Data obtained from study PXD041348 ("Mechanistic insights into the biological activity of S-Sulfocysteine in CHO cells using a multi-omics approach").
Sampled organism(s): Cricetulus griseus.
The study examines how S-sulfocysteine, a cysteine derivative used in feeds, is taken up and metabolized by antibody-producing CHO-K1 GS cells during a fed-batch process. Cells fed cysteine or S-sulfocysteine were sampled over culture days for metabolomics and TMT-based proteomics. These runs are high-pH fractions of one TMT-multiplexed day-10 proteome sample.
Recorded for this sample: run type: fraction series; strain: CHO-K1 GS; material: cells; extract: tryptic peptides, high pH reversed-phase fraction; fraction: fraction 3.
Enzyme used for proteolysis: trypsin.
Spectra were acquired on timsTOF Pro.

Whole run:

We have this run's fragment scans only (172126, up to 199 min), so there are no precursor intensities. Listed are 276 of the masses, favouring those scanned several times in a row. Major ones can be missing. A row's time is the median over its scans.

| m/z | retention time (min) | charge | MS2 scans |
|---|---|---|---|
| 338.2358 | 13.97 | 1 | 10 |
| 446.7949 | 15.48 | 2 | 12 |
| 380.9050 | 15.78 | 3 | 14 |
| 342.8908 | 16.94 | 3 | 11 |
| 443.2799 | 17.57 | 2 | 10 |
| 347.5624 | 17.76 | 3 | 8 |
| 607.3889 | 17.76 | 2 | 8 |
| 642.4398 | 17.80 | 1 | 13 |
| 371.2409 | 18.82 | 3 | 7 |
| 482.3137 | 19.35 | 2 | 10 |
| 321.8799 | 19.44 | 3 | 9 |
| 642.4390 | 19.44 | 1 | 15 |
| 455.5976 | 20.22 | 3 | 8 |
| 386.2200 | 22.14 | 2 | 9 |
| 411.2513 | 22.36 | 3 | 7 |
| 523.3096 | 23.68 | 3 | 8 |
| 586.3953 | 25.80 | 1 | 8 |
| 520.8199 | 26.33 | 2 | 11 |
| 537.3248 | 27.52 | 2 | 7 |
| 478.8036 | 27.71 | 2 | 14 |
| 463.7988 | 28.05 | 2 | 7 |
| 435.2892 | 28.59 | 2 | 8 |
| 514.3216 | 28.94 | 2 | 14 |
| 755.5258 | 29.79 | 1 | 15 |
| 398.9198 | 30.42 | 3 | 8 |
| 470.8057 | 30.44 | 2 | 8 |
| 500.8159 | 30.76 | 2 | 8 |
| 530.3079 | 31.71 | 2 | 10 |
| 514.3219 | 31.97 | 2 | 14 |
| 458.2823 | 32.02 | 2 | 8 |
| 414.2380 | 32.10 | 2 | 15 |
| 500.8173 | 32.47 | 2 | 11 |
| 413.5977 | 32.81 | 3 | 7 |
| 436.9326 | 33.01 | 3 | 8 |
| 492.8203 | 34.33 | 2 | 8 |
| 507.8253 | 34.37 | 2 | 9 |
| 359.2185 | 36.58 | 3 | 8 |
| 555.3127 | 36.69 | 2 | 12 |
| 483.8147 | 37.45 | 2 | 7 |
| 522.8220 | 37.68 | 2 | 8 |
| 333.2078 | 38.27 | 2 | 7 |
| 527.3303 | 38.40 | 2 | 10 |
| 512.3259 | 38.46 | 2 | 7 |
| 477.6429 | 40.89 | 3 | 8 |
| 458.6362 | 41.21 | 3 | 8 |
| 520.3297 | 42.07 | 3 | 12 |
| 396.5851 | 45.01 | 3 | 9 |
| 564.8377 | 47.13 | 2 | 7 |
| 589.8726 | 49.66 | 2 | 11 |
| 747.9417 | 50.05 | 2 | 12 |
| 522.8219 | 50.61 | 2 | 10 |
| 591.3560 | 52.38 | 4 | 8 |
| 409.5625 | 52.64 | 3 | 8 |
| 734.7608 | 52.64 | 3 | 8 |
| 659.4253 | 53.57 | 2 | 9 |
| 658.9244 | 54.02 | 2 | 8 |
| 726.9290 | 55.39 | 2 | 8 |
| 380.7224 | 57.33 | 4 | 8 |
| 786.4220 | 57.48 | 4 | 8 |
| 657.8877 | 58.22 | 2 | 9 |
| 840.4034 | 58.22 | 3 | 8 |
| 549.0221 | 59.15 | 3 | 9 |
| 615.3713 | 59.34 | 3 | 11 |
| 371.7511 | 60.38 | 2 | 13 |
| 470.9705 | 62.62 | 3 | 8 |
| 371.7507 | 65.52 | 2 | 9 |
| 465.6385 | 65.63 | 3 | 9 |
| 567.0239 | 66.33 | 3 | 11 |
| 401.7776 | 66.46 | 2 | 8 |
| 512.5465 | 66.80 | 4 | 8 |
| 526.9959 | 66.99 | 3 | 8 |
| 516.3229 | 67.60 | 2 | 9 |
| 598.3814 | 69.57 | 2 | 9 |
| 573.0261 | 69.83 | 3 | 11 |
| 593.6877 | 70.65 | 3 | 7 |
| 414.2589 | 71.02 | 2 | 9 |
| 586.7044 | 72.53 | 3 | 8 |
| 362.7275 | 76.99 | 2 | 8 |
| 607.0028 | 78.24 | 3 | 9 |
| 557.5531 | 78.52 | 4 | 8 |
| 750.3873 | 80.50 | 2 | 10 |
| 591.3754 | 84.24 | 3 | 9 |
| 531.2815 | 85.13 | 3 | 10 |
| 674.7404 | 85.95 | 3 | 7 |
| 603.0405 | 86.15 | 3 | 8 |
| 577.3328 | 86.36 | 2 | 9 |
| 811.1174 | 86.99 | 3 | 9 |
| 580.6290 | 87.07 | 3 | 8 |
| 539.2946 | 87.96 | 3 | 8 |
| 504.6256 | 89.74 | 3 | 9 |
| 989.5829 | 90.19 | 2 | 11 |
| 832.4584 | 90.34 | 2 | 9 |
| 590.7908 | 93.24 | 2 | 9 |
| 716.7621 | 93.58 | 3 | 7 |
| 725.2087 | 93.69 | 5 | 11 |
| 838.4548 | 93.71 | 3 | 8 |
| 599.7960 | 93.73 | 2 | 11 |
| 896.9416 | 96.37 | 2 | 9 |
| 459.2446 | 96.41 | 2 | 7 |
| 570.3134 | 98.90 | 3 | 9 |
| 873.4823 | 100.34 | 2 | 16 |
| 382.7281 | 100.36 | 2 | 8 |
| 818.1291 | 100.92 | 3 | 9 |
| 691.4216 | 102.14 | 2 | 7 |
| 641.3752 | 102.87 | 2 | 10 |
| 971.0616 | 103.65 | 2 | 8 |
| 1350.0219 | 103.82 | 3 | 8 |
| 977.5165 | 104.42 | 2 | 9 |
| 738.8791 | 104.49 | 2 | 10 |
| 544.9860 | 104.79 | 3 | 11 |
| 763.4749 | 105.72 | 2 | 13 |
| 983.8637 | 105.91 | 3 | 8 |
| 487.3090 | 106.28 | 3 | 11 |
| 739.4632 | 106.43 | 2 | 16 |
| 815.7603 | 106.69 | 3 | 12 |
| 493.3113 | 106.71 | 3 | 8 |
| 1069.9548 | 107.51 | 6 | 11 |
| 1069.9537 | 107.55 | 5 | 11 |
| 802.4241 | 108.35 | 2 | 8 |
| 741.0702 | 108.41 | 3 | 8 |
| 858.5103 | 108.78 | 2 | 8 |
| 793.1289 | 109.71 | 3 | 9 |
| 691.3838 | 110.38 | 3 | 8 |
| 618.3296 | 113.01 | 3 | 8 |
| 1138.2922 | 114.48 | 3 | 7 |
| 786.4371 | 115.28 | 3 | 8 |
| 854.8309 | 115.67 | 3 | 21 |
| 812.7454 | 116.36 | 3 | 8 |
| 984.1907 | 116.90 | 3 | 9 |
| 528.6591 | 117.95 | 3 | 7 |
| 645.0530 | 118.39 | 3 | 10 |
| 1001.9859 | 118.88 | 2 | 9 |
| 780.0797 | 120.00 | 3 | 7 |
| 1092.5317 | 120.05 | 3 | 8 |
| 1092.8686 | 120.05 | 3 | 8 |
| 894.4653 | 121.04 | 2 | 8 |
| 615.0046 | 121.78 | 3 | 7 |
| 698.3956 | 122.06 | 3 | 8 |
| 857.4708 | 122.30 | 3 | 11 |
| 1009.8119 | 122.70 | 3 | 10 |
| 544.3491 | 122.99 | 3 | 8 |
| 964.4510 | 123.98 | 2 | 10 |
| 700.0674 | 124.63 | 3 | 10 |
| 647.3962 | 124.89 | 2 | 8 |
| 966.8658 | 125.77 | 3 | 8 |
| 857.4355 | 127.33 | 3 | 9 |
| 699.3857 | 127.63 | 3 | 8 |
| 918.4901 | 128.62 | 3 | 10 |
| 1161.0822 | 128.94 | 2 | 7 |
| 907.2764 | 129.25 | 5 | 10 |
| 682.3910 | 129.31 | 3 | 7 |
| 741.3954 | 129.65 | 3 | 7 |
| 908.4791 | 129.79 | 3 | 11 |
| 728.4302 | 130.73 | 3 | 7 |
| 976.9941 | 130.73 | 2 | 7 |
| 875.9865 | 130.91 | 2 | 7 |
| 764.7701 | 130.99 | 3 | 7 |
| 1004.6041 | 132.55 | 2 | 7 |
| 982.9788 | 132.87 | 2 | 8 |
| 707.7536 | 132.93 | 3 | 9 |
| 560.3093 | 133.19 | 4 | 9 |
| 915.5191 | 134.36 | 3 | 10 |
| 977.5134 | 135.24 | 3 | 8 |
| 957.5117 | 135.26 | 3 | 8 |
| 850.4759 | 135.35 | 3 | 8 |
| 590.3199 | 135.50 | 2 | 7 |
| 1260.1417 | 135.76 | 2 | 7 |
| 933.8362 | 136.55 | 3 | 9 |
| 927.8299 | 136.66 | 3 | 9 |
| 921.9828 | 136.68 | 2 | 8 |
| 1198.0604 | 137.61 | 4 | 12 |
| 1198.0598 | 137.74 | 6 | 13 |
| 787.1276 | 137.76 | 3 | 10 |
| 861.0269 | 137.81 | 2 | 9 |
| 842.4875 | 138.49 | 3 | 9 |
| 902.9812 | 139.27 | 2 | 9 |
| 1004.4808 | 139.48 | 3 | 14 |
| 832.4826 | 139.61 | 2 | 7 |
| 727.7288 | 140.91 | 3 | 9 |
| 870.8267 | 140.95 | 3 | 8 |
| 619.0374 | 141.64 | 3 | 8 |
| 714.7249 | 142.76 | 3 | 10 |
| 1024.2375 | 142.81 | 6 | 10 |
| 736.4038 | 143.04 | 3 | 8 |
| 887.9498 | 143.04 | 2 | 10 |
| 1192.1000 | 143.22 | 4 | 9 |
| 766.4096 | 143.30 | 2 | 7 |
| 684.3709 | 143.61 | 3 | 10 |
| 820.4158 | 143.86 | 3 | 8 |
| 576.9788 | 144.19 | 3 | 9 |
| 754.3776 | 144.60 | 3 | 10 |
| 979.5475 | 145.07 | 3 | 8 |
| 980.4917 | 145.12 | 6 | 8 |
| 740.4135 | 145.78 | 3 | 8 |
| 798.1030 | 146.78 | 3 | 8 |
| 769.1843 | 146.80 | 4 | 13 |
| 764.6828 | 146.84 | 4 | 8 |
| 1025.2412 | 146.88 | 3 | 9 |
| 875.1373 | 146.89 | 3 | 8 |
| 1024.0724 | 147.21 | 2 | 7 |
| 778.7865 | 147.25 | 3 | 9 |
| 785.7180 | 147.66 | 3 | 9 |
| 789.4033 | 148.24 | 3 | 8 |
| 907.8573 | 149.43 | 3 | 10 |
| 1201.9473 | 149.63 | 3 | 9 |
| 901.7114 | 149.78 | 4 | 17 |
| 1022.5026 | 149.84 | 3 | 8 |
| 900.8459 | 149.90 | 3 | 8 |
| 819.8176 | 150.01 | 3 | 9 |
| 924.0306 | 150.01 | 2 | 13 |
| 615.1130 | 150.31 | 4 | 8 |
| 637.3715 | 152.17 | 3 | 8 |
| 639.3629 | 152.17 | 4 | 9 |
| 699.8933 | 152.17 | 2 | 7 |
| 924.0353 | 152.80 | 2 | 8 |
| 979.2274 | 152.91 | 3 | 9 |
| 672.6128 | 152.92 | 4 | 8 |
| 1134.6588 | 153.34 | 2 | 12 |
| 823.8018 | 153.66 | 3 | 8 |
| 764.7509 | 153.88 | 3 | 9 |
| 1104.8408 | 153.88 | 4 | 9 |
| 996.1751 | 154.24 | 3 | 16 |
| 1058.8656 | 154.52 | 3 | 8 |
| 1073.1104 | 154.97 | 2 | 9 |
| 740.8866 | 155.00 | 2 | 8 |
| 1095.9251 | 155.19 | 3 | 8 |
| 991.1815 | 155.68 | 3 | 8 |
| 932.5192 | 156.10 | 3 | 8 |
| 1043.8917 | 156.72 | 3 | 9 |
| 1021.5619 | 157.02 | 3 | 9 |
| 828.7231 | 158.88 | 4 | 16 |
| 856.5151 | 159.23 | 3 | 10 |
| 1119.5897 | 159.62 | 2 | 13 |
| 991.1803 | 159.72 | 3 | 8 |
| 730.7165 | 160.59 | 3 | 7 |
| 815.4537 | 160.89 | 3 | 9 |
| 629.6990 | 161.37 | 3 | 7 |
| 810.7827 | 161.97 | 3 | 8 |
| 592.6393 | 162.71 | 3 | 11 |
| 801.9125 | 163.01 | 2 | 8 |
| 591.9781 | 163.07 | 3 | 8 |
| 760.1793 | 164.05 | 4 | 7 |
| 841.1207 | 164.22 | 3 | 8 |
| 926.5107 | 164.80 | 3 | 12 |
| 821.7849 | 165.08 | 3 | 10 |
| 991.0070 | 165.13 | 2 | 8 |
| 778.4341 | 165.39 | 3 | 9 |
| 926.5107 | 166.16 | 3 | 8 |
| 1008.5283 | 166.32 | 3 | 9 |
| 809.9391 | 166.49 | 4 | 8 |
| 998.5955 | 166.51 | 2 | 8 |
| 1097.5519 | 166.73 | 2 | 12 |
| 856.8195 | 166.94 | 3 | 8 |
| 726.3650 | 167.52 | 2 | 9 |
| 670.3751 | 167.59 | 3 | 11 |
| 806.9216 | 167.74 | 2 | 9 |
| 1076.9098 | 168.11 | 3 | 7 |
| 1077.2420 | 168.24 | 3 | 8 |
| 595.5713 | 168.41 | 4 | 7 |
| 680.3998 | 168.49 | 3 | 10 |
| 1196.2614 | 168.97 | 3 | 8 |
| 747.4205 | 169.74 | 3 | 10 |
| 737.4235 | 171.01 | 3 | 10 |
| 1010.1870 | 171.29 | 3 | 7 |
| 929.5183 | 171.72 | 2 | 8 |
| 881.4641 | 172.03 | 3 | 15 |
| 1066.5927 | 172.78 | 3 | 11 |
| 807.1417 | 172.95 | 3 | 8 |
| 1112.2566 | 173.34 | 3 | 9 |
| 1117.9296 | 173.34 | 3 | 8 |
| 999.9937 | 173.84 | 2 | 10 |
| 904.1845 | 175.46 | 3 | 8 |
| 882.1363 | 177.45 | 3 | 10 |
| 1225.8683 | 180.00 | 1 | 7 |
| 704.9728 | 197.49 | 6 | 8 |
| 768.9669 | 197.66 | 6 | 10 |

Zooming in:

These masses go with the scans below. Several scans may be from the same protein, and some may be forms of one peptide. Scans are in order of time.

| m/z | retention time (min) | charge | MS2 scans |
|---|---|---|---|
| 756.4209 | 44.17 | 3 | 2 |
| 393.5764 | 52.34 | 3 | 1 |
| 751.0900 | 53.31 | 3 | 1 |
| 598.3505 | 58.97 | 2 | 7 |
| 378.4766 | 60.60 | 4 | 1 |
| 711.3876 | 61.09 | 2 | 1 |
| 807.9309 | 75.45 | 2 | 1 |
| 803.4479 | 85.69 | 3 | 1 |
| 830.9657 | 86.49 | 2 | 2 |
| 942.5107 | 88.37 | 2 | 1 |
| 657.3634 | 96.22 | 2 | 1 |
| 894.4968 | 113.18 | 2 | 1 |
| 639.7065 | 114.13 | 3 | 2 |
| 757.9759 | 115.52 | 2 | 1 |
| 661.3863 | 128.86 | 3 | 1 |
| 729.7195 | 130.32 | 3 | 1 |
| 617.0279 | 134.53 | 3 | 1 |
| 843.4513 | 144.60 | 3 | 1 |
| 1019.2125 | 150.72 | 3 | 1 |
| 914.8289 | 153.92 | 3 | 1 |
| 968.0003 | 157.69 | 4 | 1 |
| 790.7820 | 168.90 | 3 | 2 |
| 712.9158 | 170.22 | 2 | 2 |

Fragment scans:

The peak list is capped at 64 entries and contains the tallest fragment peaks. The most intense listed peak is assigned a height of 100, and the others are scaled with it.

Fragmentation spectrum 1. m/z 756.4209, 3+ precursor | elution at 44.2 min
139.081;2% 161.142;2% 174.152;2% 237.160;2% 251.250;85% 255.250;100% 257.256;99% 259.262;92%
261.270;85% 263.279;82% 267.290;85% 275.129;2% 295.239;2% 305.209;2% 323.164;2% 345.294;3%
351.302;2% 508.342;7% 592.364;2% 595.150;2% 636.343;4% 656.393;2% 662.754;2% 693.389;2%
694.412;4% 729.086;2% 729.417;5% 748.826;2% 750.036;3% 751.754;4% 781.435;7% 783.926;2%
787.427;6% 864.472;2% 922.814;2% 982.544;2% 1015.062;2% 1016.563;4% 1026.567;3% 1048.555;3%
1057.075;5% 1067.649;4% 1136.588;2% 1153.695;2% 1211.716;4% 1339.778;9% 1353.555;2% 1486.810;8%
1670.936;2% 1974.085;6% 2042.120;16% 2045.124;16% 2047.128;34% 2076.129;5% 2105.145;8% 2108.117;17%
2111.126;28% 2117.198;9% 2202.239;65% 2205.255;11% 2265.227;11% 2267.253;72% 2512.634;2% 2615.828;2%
Annotated peaks: y2 at 508.34, y4 at 694.41, y5 at 781.44, b9²⁺ at 787.43, y6-CH4SO at 864.47, y9-CH4SO at 1136.59, b6 at 1211.72, b7 at 1339.78, b8 at 1486.81, parent at 2267.25
Candidates, best first:
  (tmtpro)-K(tmtpro)TTQSGQM(ox)SGEGK(tmtpro), probability 90%

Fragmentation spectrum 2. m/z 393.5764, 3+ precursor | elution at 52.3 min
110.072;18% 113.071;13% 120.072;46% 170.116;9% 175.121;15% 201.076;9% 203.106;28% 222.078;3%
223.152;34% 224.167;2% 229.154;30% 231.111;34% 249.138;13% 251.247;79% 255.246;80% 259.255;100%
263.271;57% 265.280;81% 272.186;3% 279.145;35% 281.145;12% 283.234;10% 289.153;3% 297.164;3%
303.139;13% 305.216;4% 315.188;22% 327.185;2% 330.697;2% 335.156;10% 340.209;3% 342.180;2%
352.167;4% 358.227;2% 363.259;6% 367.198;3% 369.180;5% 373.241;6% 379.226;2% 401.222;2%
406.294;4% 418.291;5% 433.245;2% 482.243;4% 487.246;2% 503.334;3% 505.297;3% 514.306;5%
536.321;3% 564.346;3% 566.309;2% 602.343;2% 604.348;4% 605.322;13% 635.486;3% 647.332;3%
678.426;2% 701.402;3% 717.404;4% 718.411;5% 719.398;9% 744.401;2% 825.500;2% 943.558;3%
Annotated peaks: immonium H at 110.07, y1 at 175.12, whole tag at 305.22, y5 at 605.32, y6 at 718.41
Candidates, best first:
  (tmtpro)-RLVGHHR, probability 30%

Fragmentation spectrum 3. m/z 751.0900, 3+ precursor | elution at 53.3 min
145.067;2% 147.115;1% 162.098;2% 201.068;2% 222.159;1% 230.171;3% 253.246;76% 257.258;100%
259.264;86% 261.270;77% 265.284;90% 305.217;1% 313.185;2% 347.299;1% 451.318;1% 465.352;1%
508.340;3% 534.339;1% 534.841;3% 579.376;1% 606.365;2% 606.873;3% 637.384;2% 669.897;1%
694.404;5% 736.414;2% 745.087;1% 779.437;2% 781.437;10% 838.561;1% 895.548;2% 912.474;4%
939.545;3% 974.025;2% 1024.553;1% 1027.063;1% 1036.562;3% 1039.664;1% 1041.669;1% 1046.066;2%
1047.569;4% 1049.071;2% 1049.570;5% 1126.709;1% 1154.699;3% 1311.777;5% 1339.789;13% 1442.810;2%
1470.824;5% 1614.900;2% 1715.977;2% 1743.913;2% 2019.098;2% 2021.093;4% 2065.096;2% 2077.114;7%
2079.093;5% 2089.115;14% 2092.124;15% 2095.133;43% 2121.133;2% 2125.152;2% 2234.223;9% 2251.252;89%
Relative to scan 1, this peptide measures about 15.99 Da lighter. Shared peaks include scan 1's b7, y2, y4 and y5. Moved by the same mass, divided by the ion's charge: that scan's b8 to 1470.82, b9²⁺ to 779.44.
Annotated peaks: y1 at 451.32, y2 at 508.34, b4²⁺ at 534.34, b6²⁺ at 606.37, y3 at 637.38, y4 at 694.40, parent-H2O³⁺ at 745.09, b9²⁺ at 779.44, y5 at 781.44, b2 at 838.56, y6 at 912.47, a5 at 1126.71, b5 at 1154.70, b7 at 1339.79, b8 at 1470.82, b11 at 1743.91, parent at 2251.25
Candidates, best first:
  (tmtpro)-K(tmtpro)TTQSGQMSGEGK(tmtpro), probability 90%

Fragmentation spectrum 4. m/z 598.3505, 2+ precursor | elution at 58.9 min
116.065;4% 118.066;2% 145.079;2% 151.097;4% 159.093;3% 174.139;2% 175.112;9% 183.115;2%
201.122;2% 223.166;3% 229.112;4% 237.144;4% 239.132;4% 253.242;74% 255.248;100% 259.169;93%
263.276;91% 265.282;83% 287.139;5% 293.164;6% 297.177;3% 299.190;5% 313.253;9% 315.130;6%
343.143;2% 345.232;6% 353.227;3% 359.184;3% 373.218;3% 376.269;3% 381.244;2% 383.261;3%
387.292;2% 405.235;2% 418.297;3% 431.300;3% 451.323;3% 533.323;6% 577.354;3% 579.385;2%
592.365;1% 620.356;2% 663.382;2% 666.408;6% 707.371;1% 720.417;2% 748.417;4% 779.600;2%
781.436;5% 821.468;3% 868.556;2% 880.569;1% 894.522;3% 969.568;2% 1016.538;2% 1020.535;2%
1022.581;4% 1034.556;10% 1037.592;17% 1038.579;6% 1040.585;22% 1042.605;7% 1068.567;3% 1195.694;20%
Annotated peaks: y7 at 707.37, b6 at 821.47, parent at 1195.69
Candidates, best first:
  (tmtpro)-AISSSAISR, probability 30%

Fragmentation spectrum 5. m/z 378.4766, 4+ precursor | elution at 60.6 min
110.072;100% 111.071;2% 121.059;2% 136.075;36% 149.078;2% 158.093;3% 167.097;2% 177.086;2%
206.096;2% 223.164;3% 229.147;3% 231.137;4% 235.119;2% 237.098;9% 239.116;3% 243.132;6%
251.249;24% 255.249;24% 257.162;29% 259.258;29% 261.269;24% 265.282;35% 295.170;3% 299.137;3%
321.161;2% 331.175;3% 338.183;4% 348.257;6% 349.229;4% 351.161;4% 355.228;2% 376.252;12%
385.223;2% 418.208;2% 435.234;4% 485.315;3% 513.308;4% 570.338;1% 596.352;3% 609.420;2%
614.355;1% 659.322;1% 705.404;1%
Annotated peaks: immonium H at 110.07, immonium Y at 136.08, y1-NH3 at 158.09, internal HT at 239.12, b2²⁺ at 257.16, y2-NH3 at 321.16, y2 at 338.18, a1 at 348.26, b1 at 376.25, y3-NH3 at 418.21, y3 at 435.23, a2 at 485.32, b2 at 513.31, b3-H2O at 596.35, b3 at 614.36
Candidates, best first:
  (tmtpro)-AHTHIVIPYR, probability 95%

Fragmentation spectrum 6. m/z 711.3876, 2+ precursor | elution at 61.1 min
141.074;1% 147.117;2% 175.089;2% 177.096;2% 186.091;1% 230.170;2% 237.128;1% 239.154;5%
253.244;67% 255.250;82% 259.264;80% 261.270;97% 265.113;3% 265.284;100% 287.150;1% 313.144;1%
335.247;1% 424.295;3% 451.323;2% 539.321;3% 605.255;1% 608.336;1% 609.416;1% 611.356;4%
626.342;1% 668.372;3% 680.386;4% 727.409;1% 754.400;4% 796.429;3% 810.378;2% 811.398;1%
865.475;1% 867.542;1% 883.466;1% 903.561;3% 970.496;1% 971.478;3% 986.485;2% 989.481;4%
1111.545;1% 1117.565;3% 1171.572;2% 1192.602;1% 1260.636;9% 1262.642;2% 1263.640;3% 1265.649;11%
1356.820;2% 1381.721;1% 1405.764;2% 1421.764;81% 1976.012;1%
Annotated peaks: a1 at 424.30, y1 at 451.32, b2 at 539.32, b3-H2O at 608.34, y2 at 611.36, b3 at 626.34, y3 at 668.37, b4 at 754.40, y4 at 796.43, y5 at 883.47, y6 at 970.50, parent at 1421.76
Candidates, best first:
  (tmtpro)-FSSQGC(cam)K(tmtpro), probability 90%

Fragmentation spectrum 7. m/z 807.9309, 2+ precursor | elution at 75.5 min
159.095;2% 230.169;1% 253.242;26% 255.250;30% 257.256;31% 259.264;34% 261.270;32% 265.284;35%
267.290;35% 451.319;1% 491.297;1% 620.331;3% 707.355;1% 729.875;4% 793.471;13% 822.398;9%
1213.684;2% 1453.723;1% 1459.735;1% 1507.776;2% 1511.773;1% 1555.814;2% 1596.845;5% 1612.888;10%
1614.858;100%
Annotated peaks: y1 at 451.32, b1 at 491.30, b2 at 620.33, b3 at 707.36, y5 at 793.47, b4 at 822.40, parent at 1614.86
Candidates, best first:
  (tmtpro)-WESDPSGTK(tmtpro), probability 90%

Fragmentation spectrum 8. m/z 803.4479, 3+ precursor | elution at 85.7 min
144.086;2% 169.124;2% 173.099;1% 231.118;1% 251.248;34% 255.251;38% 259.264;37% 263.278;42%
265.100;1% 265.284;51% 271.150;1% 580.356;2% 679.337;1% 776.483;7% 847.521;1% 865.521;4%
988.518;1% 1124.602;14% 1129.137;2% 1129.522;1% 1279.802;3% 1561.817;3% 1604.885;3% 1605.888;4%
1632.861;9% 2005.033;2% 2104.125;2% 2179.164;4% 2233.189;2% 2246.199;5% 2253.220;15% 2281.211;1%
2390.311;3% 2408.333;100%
Annotated peaks: y2 at 580.36, b3 at 679.34, y4 at 776.48, y5 at 847.52, b7 at 1129.52, y6 at 1279.80, b8 at 1561.82, b9 at 1632.86, y12 at 2005.03, parent at 2408.33
Candidates, best first:
  (tmtpro)-VC(cam)DATYDK(tmtpro)APVEK(tmtpro), probability 90%

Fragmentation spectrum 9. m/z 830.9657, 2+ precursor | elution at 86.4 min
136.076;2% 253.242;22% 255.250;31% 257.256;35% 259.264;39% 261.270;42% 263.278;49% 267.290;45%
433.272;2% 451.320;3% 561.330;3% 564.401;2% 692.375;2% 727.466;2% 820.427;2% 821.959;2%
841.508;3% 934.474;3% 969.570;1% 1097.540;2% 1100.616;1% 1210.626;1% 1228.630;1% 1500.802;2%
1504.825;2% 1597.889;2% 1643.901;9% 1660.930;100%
Annotated peaks: immonium Y at 136.08, b1 at 433.27, y1 at 451.32, b2 at 561.33, y2 at 564.40, b3 at 692.38, y3 at 727.47, b4 at 820.43, parent-H2O²⁺ at 821.96, y4 at 841.51, b5 at 934.47, y5 at 969.57, b6 at 1097.54, y6 at 1100.62, b7 at 1210.63, parent at 1660.93
Candidates, best first:
  (tmtpro)-QQMQNYLK(tmtpro), probability 90%

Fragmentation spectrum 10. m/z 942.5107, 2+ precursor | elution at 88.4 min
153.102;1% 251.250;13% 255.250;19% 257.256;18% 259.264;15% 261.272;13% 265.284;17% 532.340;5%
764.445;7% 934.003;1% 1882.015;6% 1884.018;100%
Annotated peaks: b2 at 532.34, y4 at 764.45, parent-NH3²⁺ at 934.00, parent at 1884.02
Candidates, best first:
  (tmtpro)-QVPMC(cam)TVPESK(tmtpro), probability 60%

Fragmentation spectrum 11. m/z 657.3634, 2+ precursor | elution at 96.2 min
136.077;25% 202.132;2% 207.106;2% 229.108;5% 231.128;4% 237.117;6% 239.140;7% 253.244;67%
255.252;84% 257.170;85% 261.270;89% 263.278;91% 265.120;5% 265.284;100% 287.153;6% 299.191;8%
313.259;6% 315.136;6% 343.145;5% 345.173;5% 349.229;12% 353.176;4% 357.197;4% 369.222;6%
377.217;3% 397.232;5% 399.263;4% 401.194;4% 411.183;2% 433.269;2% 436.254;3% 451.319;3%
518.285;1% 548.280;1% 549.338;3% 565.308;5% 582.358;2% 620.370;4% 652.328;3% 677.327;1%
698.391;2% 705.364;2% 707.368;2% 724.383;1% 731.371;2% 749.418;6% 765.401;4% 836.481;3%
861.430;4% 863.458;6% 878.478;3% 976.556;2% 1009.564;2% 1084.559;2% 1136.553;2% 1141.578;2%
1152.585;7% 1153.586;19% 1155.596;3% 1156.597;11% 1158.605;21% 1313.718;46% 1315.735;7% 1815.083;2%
Annotated peaks: immonium Y at 136.08, b1 at 436.25, y4-NH3 at 548.28, b2 at 549.34, y4 at 565.31, b3 at 620.37, y5-NH3 at 677.33, b4 at 749.42, b5 at 863.46, y7 at 878.48, b6 at 976.56, parent at 1313.72
Candidates, best first:
  (tmtpro)-MLAENLYR, probability 90%

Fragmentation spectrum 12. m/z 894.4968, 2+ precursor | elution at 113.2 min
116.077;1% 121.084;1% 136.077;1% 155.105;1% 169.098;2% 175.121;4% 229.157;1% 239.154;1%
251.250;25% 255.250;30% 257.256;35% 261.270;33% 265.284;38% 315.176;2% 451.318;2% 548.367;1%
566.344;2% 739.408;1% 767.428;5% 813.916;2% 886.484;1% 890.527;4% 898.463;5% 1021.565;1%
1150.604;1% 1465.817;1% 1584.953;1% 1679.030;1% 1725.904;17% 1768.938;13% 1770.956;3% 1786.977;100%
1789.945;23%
Annotated peaks: immonium Y at 136.08, y1 at 451.32, y2 at 566.34, b4 at 767.43, y5 at 890.53, b5 at 898.46, y6 at 1021.57, y7 at 1150.60
Candidates, best first:
  (tmtpro)-GYLEMPQVDK(tmtpro), probability 90%

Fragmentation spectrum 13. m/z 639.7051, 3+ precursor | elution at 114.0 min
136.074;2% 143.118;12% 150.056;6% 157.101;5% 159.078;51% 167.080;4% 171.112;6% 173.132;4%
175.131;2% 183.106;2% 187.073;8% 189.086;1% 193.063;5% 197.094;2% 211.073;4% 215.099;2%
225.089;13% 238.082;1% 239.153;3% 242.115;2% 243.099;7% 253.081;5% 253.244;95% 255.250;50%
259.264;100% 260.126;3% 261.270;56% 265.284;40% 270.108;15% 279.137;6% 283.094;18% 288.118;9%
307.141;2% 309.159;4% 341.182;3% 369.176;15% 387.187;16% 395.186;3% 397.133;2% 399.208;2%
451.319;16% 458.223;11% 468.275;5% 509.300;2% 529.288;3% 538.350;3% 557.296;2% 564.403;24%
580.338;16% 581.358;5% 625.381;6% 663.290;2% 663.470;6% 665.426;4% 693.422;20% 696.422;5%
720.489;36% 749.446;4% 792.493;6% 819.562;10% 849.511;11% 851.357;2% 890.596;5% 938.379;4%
Annotated peaks: y1 at 451.32, b2 at 509.30, y2 at 538.35, b3 at 580.34, y3 at 625.38, a4 at 665.43, b4 at 693.42, y4 at 696.42, b5 at 792.49, b6 at 849.51
Candidates, best first:
  (tmtpro)-GFALVGVGSEASSK(tmtpro), probability 90%

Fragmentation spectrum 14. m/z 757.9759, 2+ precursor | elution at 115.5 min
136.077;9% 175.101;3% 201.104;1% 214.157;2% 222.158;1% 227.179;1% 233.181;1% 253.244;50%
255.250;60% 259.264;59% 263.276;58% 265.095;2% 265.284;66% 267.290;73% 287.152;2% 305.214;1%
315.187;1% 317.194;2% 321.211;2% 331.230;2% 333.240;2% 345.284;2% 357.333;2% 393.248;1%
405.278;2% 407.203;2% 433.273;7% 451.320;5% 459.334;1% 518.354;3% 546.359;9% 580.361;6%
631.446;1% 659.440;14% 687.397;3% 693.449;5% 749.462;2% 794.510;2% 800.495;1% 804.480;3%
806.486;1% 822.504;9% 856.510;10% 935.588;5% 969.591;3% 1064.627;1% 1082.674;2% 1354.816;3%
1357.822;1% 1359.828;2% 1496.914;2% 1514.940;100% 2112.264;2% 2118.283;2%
Annotated peaks: immonium Y at 136.08, whole tag at 305.21, a1 at 405.28, b1 at 433.27, y1 at 451.32, b2 at 546.36, y2 at 580.36, a3 at 631.45, b3 at 659.44, y3 at 693.45, parent-NH3²⁺ at 749.46, a4 at 794.51, b4 at 822.50, y4 at 856.51, b5 at 935.59, y5 at 969.59, b6 at 1064.63, y6 at 1082.67, parent at 1514.94
Candidates, best first:
  (tmtpro)-QLLYLEK(tmtpro), probability 99%

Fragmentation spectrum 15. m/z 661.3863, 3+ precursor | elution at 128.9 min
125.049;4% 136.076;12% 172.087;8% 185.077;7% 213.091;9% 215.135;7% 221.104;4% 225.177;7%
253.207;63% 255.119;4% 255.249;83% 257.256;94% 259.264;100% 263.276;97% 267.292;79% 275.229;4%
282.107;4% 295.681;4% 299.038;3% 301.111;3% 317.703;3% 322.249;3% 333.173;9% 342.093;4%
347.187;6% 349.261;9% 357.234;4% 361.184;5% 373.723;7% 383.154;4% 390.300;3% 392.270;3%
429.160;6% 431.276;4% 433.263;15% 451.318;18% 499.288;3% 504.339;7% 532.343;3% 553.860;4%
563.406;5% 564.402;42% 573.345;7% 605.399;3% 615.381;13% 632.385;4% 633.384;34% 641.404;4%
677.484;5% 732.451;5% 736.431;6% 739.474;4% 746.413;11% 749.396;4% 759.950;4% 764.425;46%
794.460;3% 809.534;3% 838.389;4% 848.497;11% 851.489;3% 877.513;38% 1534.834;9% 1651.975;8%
Annotated peaks: internal PDSE at 429.16, y1 at 451.32, a2 at 504.34, b2 at 532.34, y2 at 564.40, a3 at 605.40, b3-H2O at 615.38, b3 at 633.38, y3 at 677.48, a4 at 736.43, b4-H2O at 746.41, b4 at 764.43, b5 at 877.51
Candidates, best first:
  (tmtpro)-QVTMLPDSEILK(tmtpro), probability 99%

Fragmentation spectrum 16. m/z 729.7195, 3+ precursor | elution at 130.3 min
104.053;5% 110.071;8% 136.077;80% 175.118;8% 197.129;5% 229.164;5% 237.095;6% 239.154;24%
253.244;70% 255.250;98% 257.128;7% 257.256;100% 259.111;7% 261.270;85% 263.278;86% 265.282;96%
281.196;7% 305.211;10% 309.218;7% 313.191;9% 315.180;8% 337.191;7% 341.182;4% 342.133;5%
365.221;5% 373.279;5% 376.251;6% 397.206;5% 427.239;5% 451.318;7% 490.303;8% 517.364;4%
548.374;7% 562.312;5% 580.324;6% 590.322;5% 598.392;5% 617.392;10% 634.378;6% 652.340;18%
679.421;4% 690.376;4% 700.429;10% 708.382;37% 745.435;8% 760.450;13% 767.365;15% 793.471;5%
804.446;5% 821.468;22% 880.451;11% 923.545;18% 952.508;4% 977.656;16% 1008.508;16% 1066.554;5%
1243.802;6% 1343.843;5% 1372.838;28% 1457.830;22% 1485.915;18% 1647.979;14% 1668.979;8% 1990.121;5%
Annotated peaks: immonium M at 104.05, immonium Y at 136.08, y1 at 175.12, whole tag at 305.21, b3-H2O at 562.31, b3 at 580.32, y5 at 652.34, b4-H2O at 690.38, b4 at 708.38, y6 at 767.37, a5 at 793.47, b5-NH3 at 804.45, b5 at 821.47, y7 at 880.45, b6 at 952.51, y8 at 1008.51, b7 at 1066.55
Candidates, best first:
  (tmtpro)-STSQLMNLQLDYINSR, probability 99%
Likely interfering peptide: (tmtpro)-QLK(tmtpro)PPAELYPEDINTFK(tmtpro), charge 4, m/z 729.67; its peaks: y1 at 451.32, b6 at 1243.80, b7 at 1372.84, b8 at 1485.92, b12 at 1990.12

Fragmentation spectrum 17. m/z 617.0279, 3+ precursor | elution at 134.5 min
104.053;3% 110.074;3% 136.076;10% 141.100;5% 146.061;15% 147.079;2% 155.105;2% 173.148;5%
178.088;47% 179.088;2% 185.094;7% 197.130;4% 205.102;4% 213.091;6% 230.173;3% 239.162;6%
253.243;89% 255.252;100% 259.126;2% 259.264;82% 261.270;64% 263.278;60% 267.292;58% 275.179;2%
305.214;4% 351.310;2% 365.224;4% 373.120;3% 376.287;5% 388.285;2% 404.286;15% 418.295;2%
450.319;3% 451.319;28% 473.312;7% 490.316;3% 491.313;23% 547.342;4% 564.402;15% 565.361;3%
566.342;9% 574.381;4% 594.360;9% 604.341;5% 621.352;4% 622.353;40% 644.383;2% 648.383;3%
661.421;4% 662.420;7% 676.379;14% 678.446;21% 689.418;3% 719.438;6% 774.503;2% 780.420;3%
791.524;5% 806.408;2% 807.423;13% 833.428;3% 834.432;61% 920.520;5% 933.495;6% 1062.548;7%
Annotated peaks: immonium M at 104.05, whole tag at 305.21, b1 at 418.30, y1 at 451.32, b2 at 547.34, y2 at 565.36, a3 at 648.38, y3 at 662.42, b3 at 676.38, y4 at 719.44, b4 at 807.42, b5 at 920.52
Candidates, best first:
  (tmtpro)-IEEMLPLGPNK(tmtpro), probability 90%

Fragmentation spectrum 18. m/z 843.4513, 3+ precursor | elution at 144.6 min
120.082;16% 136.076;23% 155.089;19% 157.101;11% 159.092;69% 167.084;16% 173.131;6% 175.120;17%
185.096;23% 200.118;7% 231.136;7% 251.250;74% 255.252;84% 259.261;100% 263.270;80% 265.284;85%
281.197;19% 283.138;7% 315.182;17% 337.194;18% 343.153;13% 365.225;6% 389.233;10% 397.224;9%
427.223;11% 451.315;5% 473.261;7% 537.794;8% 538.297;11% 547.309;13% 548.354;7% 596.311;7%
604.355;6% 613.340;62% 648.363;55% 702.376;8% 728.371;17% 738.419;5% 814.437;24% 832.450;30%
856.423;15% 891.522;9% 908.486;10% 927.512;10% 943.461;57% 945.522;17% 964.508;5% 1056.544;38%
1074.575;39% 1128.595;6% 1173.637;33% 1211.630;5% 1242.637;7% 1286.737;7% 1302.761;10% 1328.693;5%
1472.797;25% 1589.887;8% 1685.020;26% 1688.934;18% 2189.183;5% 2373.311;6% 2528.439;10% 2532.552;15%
Annotated peaks: immonium W at 159.09, y1 at 175.12, b2-NH3 at 473.26, b3 at 547.31, y6-NH3 at 596.31, y6 at 613.34, b4 at 648.36, y7 at 728.37, b6-H2O at 814.44, b6 at 832.45, y8 at 856.42, b7-H2O at 927.51, y9 at 943.46, b7 at 945.52, y10 at 1056.54, b8 at 1074.58, b9 at 1173.64, y11 at 1242.64, b10 at 1286.74, b11 at 1472.80
Candidates, best first:
  (tmtpro)-QGGTPSLEVLWLSQDPAAQAR, probability 99%

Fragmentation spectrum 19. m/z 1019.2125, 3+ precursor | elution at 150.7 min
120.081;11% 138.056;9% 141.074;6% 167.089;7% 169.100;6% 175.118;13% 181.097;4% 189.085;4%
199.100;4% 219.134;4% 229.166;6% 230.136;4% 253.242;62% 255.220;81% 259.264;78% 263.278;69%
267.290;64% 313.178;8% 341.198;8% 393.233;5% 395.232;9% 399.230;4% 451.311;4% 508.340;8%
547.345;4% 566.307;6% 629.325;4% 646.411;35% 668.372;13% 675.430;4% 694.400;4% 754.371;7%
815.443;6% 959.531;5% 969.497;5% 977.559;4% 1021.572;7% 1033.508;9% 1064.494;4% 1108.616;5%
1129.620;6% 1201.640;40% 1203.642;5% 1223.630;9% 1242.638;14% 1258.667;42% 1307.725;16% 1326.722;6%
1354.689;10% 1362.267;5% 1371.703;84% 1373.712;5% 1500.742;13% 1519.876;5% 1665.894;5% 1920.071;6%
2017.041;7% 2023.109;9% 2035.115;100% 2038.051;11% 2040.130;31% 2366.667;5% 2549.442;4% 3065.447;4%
Annotated peaks: immonium F at 120.08, y1 at 451.31, y2 at 508.34, b2 at 547.35, y8-NH3²⁺ at 629.33, b3 at 646.41, y3 at 668.37, y4 at 815.44, b6 at 959.53, y6 at 1033.51, b9 at 1201.64, b10 at 1258.67, y9-NH3 at 1354.69, y9 at 1371.70, y10 at 1500.74, b17 at 2023.11
Candidates, best first:
  (tmtpro)-LEVPTDGNAGLLAEPQIAM(ox)FC(cam)GK(tmtpro), probability 99%

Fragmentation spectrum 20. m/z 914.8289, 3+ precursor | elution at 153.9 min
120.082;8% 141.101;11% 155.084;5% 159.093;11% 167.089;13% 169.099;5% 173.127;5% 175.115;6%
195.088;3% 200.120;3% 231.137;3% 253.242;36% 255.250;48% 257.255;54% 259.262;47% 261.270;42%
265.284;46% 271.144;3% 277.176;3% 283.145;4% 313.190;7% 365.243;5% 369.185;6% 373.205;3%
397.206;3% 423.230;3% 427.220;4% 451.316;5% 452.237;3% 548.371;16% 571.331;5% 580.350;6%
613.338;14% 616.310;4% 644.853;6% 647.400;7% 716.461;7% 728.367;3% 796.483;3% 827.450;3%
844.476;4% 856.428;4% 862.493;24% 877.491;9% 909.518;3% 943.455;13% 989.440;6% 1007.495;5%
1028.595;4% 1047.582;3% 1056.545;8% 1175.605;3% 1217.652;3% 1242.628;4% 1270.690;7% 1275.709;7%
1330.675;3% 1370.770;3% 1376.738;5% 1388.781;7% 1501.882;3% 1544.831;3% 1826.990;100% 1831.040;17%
Relative to scan 18, this peptide measures about 214.13 Da heavier. The peaks in common include scan 18's y6, y7, y8, y9, y10 and y11. Moved by the same mass: scan 18's b4 to 862.49 (b6 here).
Annotated peaks: immonium W at 159.09, y6 at 613.34, b3 at 647.40, y7 at 728.37, b6-H2O at 844.48, y8 at 856.43, b6 at 862.49, y9 at 943.46, y10 at 1056.55, y11 at 1242.63, b10-H2O at 1270.69, b11-NH3 at 1370.77
Candidates, best first:
  (tmtpro)-TLQGGTPSLEVLWLSQDPAAQAR, probability 90%

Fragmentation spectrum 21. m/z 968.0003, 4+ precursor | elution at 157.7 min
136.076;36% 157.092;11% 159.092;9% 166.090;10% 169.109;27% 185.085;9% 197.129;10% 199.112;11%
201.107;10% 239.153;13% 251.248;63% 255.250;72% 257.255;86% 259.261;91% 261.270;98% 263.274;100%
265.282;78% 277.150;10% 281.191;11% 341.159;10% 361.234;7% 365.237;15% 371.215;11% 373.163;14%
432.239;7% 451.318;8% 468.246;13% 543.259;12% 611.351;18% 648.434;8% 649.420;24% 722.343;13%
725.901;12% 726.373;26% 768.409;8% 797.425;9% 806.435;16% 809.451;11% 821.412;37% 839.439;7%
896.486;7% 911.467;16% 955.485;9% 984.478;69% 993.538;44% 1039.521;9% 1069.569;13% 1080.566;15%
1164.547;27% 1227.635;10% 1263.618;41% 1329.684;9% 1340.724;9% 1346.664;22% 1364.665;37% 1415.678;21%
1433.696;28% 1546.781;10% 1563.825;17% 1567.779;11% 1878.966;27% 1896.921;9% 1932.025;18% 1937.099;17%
Annotated peaks: immonium Y at 136.08, immonium W at 159.09, y1 at 451.32, y2 at 611.35, b3 at 722.34, y3 at 797.43, b4 at 821.41, y4 at 911.47, b5 at 984.48, y5 at 1039.52, b9-H2O at 1433.70, b10-H2O at 1546.78, b13 at 1878.97
Candidates, best first:
  (tmtpro)-C(cam)QEVYPELQITNVVEANQPVTIQNWC(cam)K(tmtpro), probability 90%

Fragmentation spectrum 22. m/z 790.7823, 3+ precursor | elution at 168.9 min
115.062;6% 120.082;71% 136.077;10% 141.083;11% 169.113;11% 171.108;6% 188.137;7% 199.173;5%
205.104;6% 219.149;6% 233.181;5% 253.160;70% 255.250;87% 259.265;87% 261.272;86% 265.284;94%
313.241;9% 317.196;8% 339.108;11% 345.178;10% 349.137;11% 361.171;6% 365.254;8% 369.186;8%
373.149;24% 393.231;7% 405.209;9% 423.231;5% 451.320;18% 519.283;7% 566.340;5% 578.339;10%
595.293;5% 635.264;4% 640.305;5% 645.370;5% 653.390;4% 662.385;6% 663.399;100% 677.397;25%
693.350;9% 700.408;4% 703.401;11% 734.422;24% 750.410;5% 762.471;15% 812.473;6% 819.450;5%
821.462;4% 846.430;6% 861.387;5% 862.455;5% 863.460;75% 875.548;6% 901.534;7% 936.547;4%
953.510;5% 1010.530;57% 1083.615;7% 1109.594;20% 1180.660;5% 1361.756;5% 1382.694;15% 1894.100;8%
Annotated peaks: immonium F at 120.08, y1 at 451.32, y2 at 566.34, y3 at 663.40, b3 at 677.40, b4 at 734.42, y4 at 762.47, b5 at 863.46, y5 at 875.55, b6 at 1010.53, b7 at 1109.59, b10 at 1382.69
Candidates, best first:
  (tmtpro)-C(cam)LVGEFVSDALLVPDK(tmtpro), probability 99%

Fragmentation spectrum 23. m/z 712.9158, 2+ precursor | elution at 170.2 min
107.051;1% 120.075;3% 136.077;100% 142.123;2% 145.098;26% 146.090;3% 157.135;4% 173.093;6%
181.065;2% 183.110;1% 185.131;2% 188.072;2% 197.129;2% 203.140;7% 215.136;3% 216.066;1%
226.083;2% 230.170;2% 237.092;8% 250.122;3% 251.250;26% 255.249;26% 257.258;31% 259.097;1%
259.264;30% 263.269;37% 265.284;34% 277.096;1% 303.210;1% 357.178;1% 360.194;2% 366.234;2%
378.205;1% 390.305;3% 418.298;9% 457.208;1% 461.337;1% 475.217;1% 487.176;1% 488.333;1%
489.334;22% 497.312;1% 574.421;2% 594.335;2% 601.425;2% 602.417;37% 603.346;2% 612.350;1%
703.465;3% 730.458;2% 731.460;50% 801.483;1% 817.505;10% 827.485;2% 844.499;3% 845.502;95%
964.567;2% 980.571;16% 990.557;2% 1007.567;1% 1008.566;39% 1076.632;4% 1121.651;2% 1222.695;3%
Annotated peaks: immonium Y at 136.08, internal TA-CO at 145.10, internal TA at 173.09, y2 at 203.14, internal LEN at 357.18, a1 at 390.31, b1 at 418.30, a2 at 461.34, b2 at 489.33, a3 at 574.42, b3 at 602.42, a4 at 703.47, b4 at 731.46, a5 at 817.51, b5-H2O at 827.49, b5 at 845.50, a6 at 980.57, b6-H2O at 990.56, b6 at 1008.57, b7 at 1121.65, b8 at 1222.70
Candidates, best first:
  (tmtpro)-LALENYITAL, probability 99%

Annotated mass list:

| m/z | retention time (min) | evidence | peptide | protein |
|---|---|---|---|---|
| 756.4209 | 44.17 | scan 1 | (tmtpro)-K(tmtpro)TTQSGQM(ox)SGEGK(tmtpro) | Cleavage and polyadenylation specificity factor subunit 6 (A0A061IJL5) |
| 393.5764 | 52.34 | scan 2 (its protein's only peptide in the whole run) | (tmtpro)-RLVGHHR (only a guess) | Zinc finger protein 615-like isoform X2 (A0A9J7H645), if the peptide is right (rests on one peptide) |
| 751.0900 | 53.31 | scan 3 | (tmtpro)-K(tmtpro)TTQSGQMSGEGK(tmtpro) | Cleavage and polyadenylation specificity factor subunit 6 (A0A061IJL5) |
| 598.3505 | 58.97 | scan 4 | (tmtpro)-AISSSAISR (only a guess) | Cleavage and polyadenylation specificity factor subunit 6 (A0A061IJL5), if the peptide is right |
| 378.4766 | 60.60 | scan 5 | (tmtpro)-AHTHIVIPYR | App |
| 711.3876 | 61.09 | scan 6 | (tmtpro)-FSSQGC(cam)K(tmtpro) | Tor3a |
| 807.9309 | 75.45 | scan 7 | (tmtpro)-WESDPSGTK(tmtpro) | App |
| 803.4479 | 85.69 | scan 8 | (tmtpro)-VC(cam)DATYDK(tmtpro)APVEK(tmtpro) | Ptp4a2 |
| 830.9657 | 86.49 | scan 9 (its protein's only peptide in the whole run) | (tmtpro)-QQMQNYLK(tmtpro) | Cd63 (rests on one peptide) |
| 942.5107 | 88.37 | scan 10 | (tmtpro)-QVPMC(cam)TVPESK(tmtpro) (uncertain) | Constitutive coactivator of peroxisome proliferator-activated receptor gamma (G3HNT8), if the peptide is right |
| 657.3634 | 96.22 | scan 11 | (tmtpro)-MLAENLYR | Tor3a |
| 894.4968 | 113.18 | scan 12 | (tmtpro)-GYLEMPQVDK(tmtpro) | Tor3a |
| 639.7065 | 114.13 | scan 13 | (tmtpro)-GFALVGVGSEASSK(tmtpro) | Cleavage and polyadenylation specificity factor subunit 6 (A0A061IJL5) |
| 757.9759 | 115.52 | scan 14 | (tmtpro)-QLLYLEK(tmtpro) | Ptp4a2 |
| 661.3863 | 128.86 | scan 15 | (tmtpro)-QVTMLPDSEILK(tmtpro) | Constitutive coactivator of peroxisome proliferator-activated receptor gamma (G3HNT8) |
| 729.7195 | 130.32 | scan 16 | (tmtpro)-STSQLMNLQLDYINSR | Constitutive coactivator of peroxisome proliferator-activated receptor gamma (G3HNT8) |
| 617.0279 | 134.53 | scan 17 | (tmtpro)-IEEMLPLGPNK(tmtpro) | Constitutive coactivator of peroxisome proliferator-activated receptor gamma (G3HNT8) |
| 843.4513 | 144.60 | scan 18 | (tmtpro)-QGGTPSLEVLWLSQDPAAQAR | Constitutive coactivator of peroxisome proliferator-activated receptor gamma (G3HNT8) |
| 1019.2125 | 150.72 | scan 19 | (tmtpro)-LEVPTDGNAGLLAEPQIAM(ox)FC(cam)GK(tmtpro) | App |
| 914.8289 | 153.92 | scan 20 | (tmtpro)-TLQGGTPSLEVLWLSQDPAAQAR | Constitutive coactivator of peroxisome proliferator-activated receptor gamma (G3HNT8) |
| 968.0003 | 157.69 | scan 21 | (tmtpro)-C(cam)QEVYPELQITNVVEANQPVTIQNWC(cam)K(tmtpro) | App |
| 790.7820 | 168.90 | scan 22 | (tmtpro)-C(cam)LVGEFVSDALLVPDK(tmtpro) | App |
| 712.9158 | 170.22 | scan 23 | (tmtpro)-LALENYITAL | App |

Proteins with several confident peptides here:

- Scans 1, 3 and 13: 2 peptides of Cleavage and polyadenylation specificity factor subunit 6 (H671_1g3754, A0A061IJL5). These scans cover residues 125-138 and 173-185 of its 611 residues. Scan 4 may belong here too.
- Scans 5, 7, 19, 21, 22 and 23: 6 peptides of Amyloid-beta A4 protein (App, A0A8C2MGG8). These scans cover residues 18-40, 52-60, 73-99, 107-132 and 471-480 of its 770 residues.
- Scans 6, 11 and 12: 3 peptides of Torsin-3A (Tor3a, A0A9J7G3X0). These scans cover residues 178-187, 207-214 and 408-414 of its 425 residues.
- Scans 8 and 14: 2 peptides of protein-tyrosine-phosphatase (Ptp4a2, A0A3L7IA07). These scans cover residues 45-57 and 142-148 of its 167 residues.
- Scans 15, 16, 17, 18 and 20: 5 peptides of Constitutive coactivator of peroxisome proliferator-activated receptor gamma (I79_012432, G3HNT8). These scans cover residues 284-294, 487-498, 590-612 and 673-688 of its 830 residues. Scan 10 may belong here too.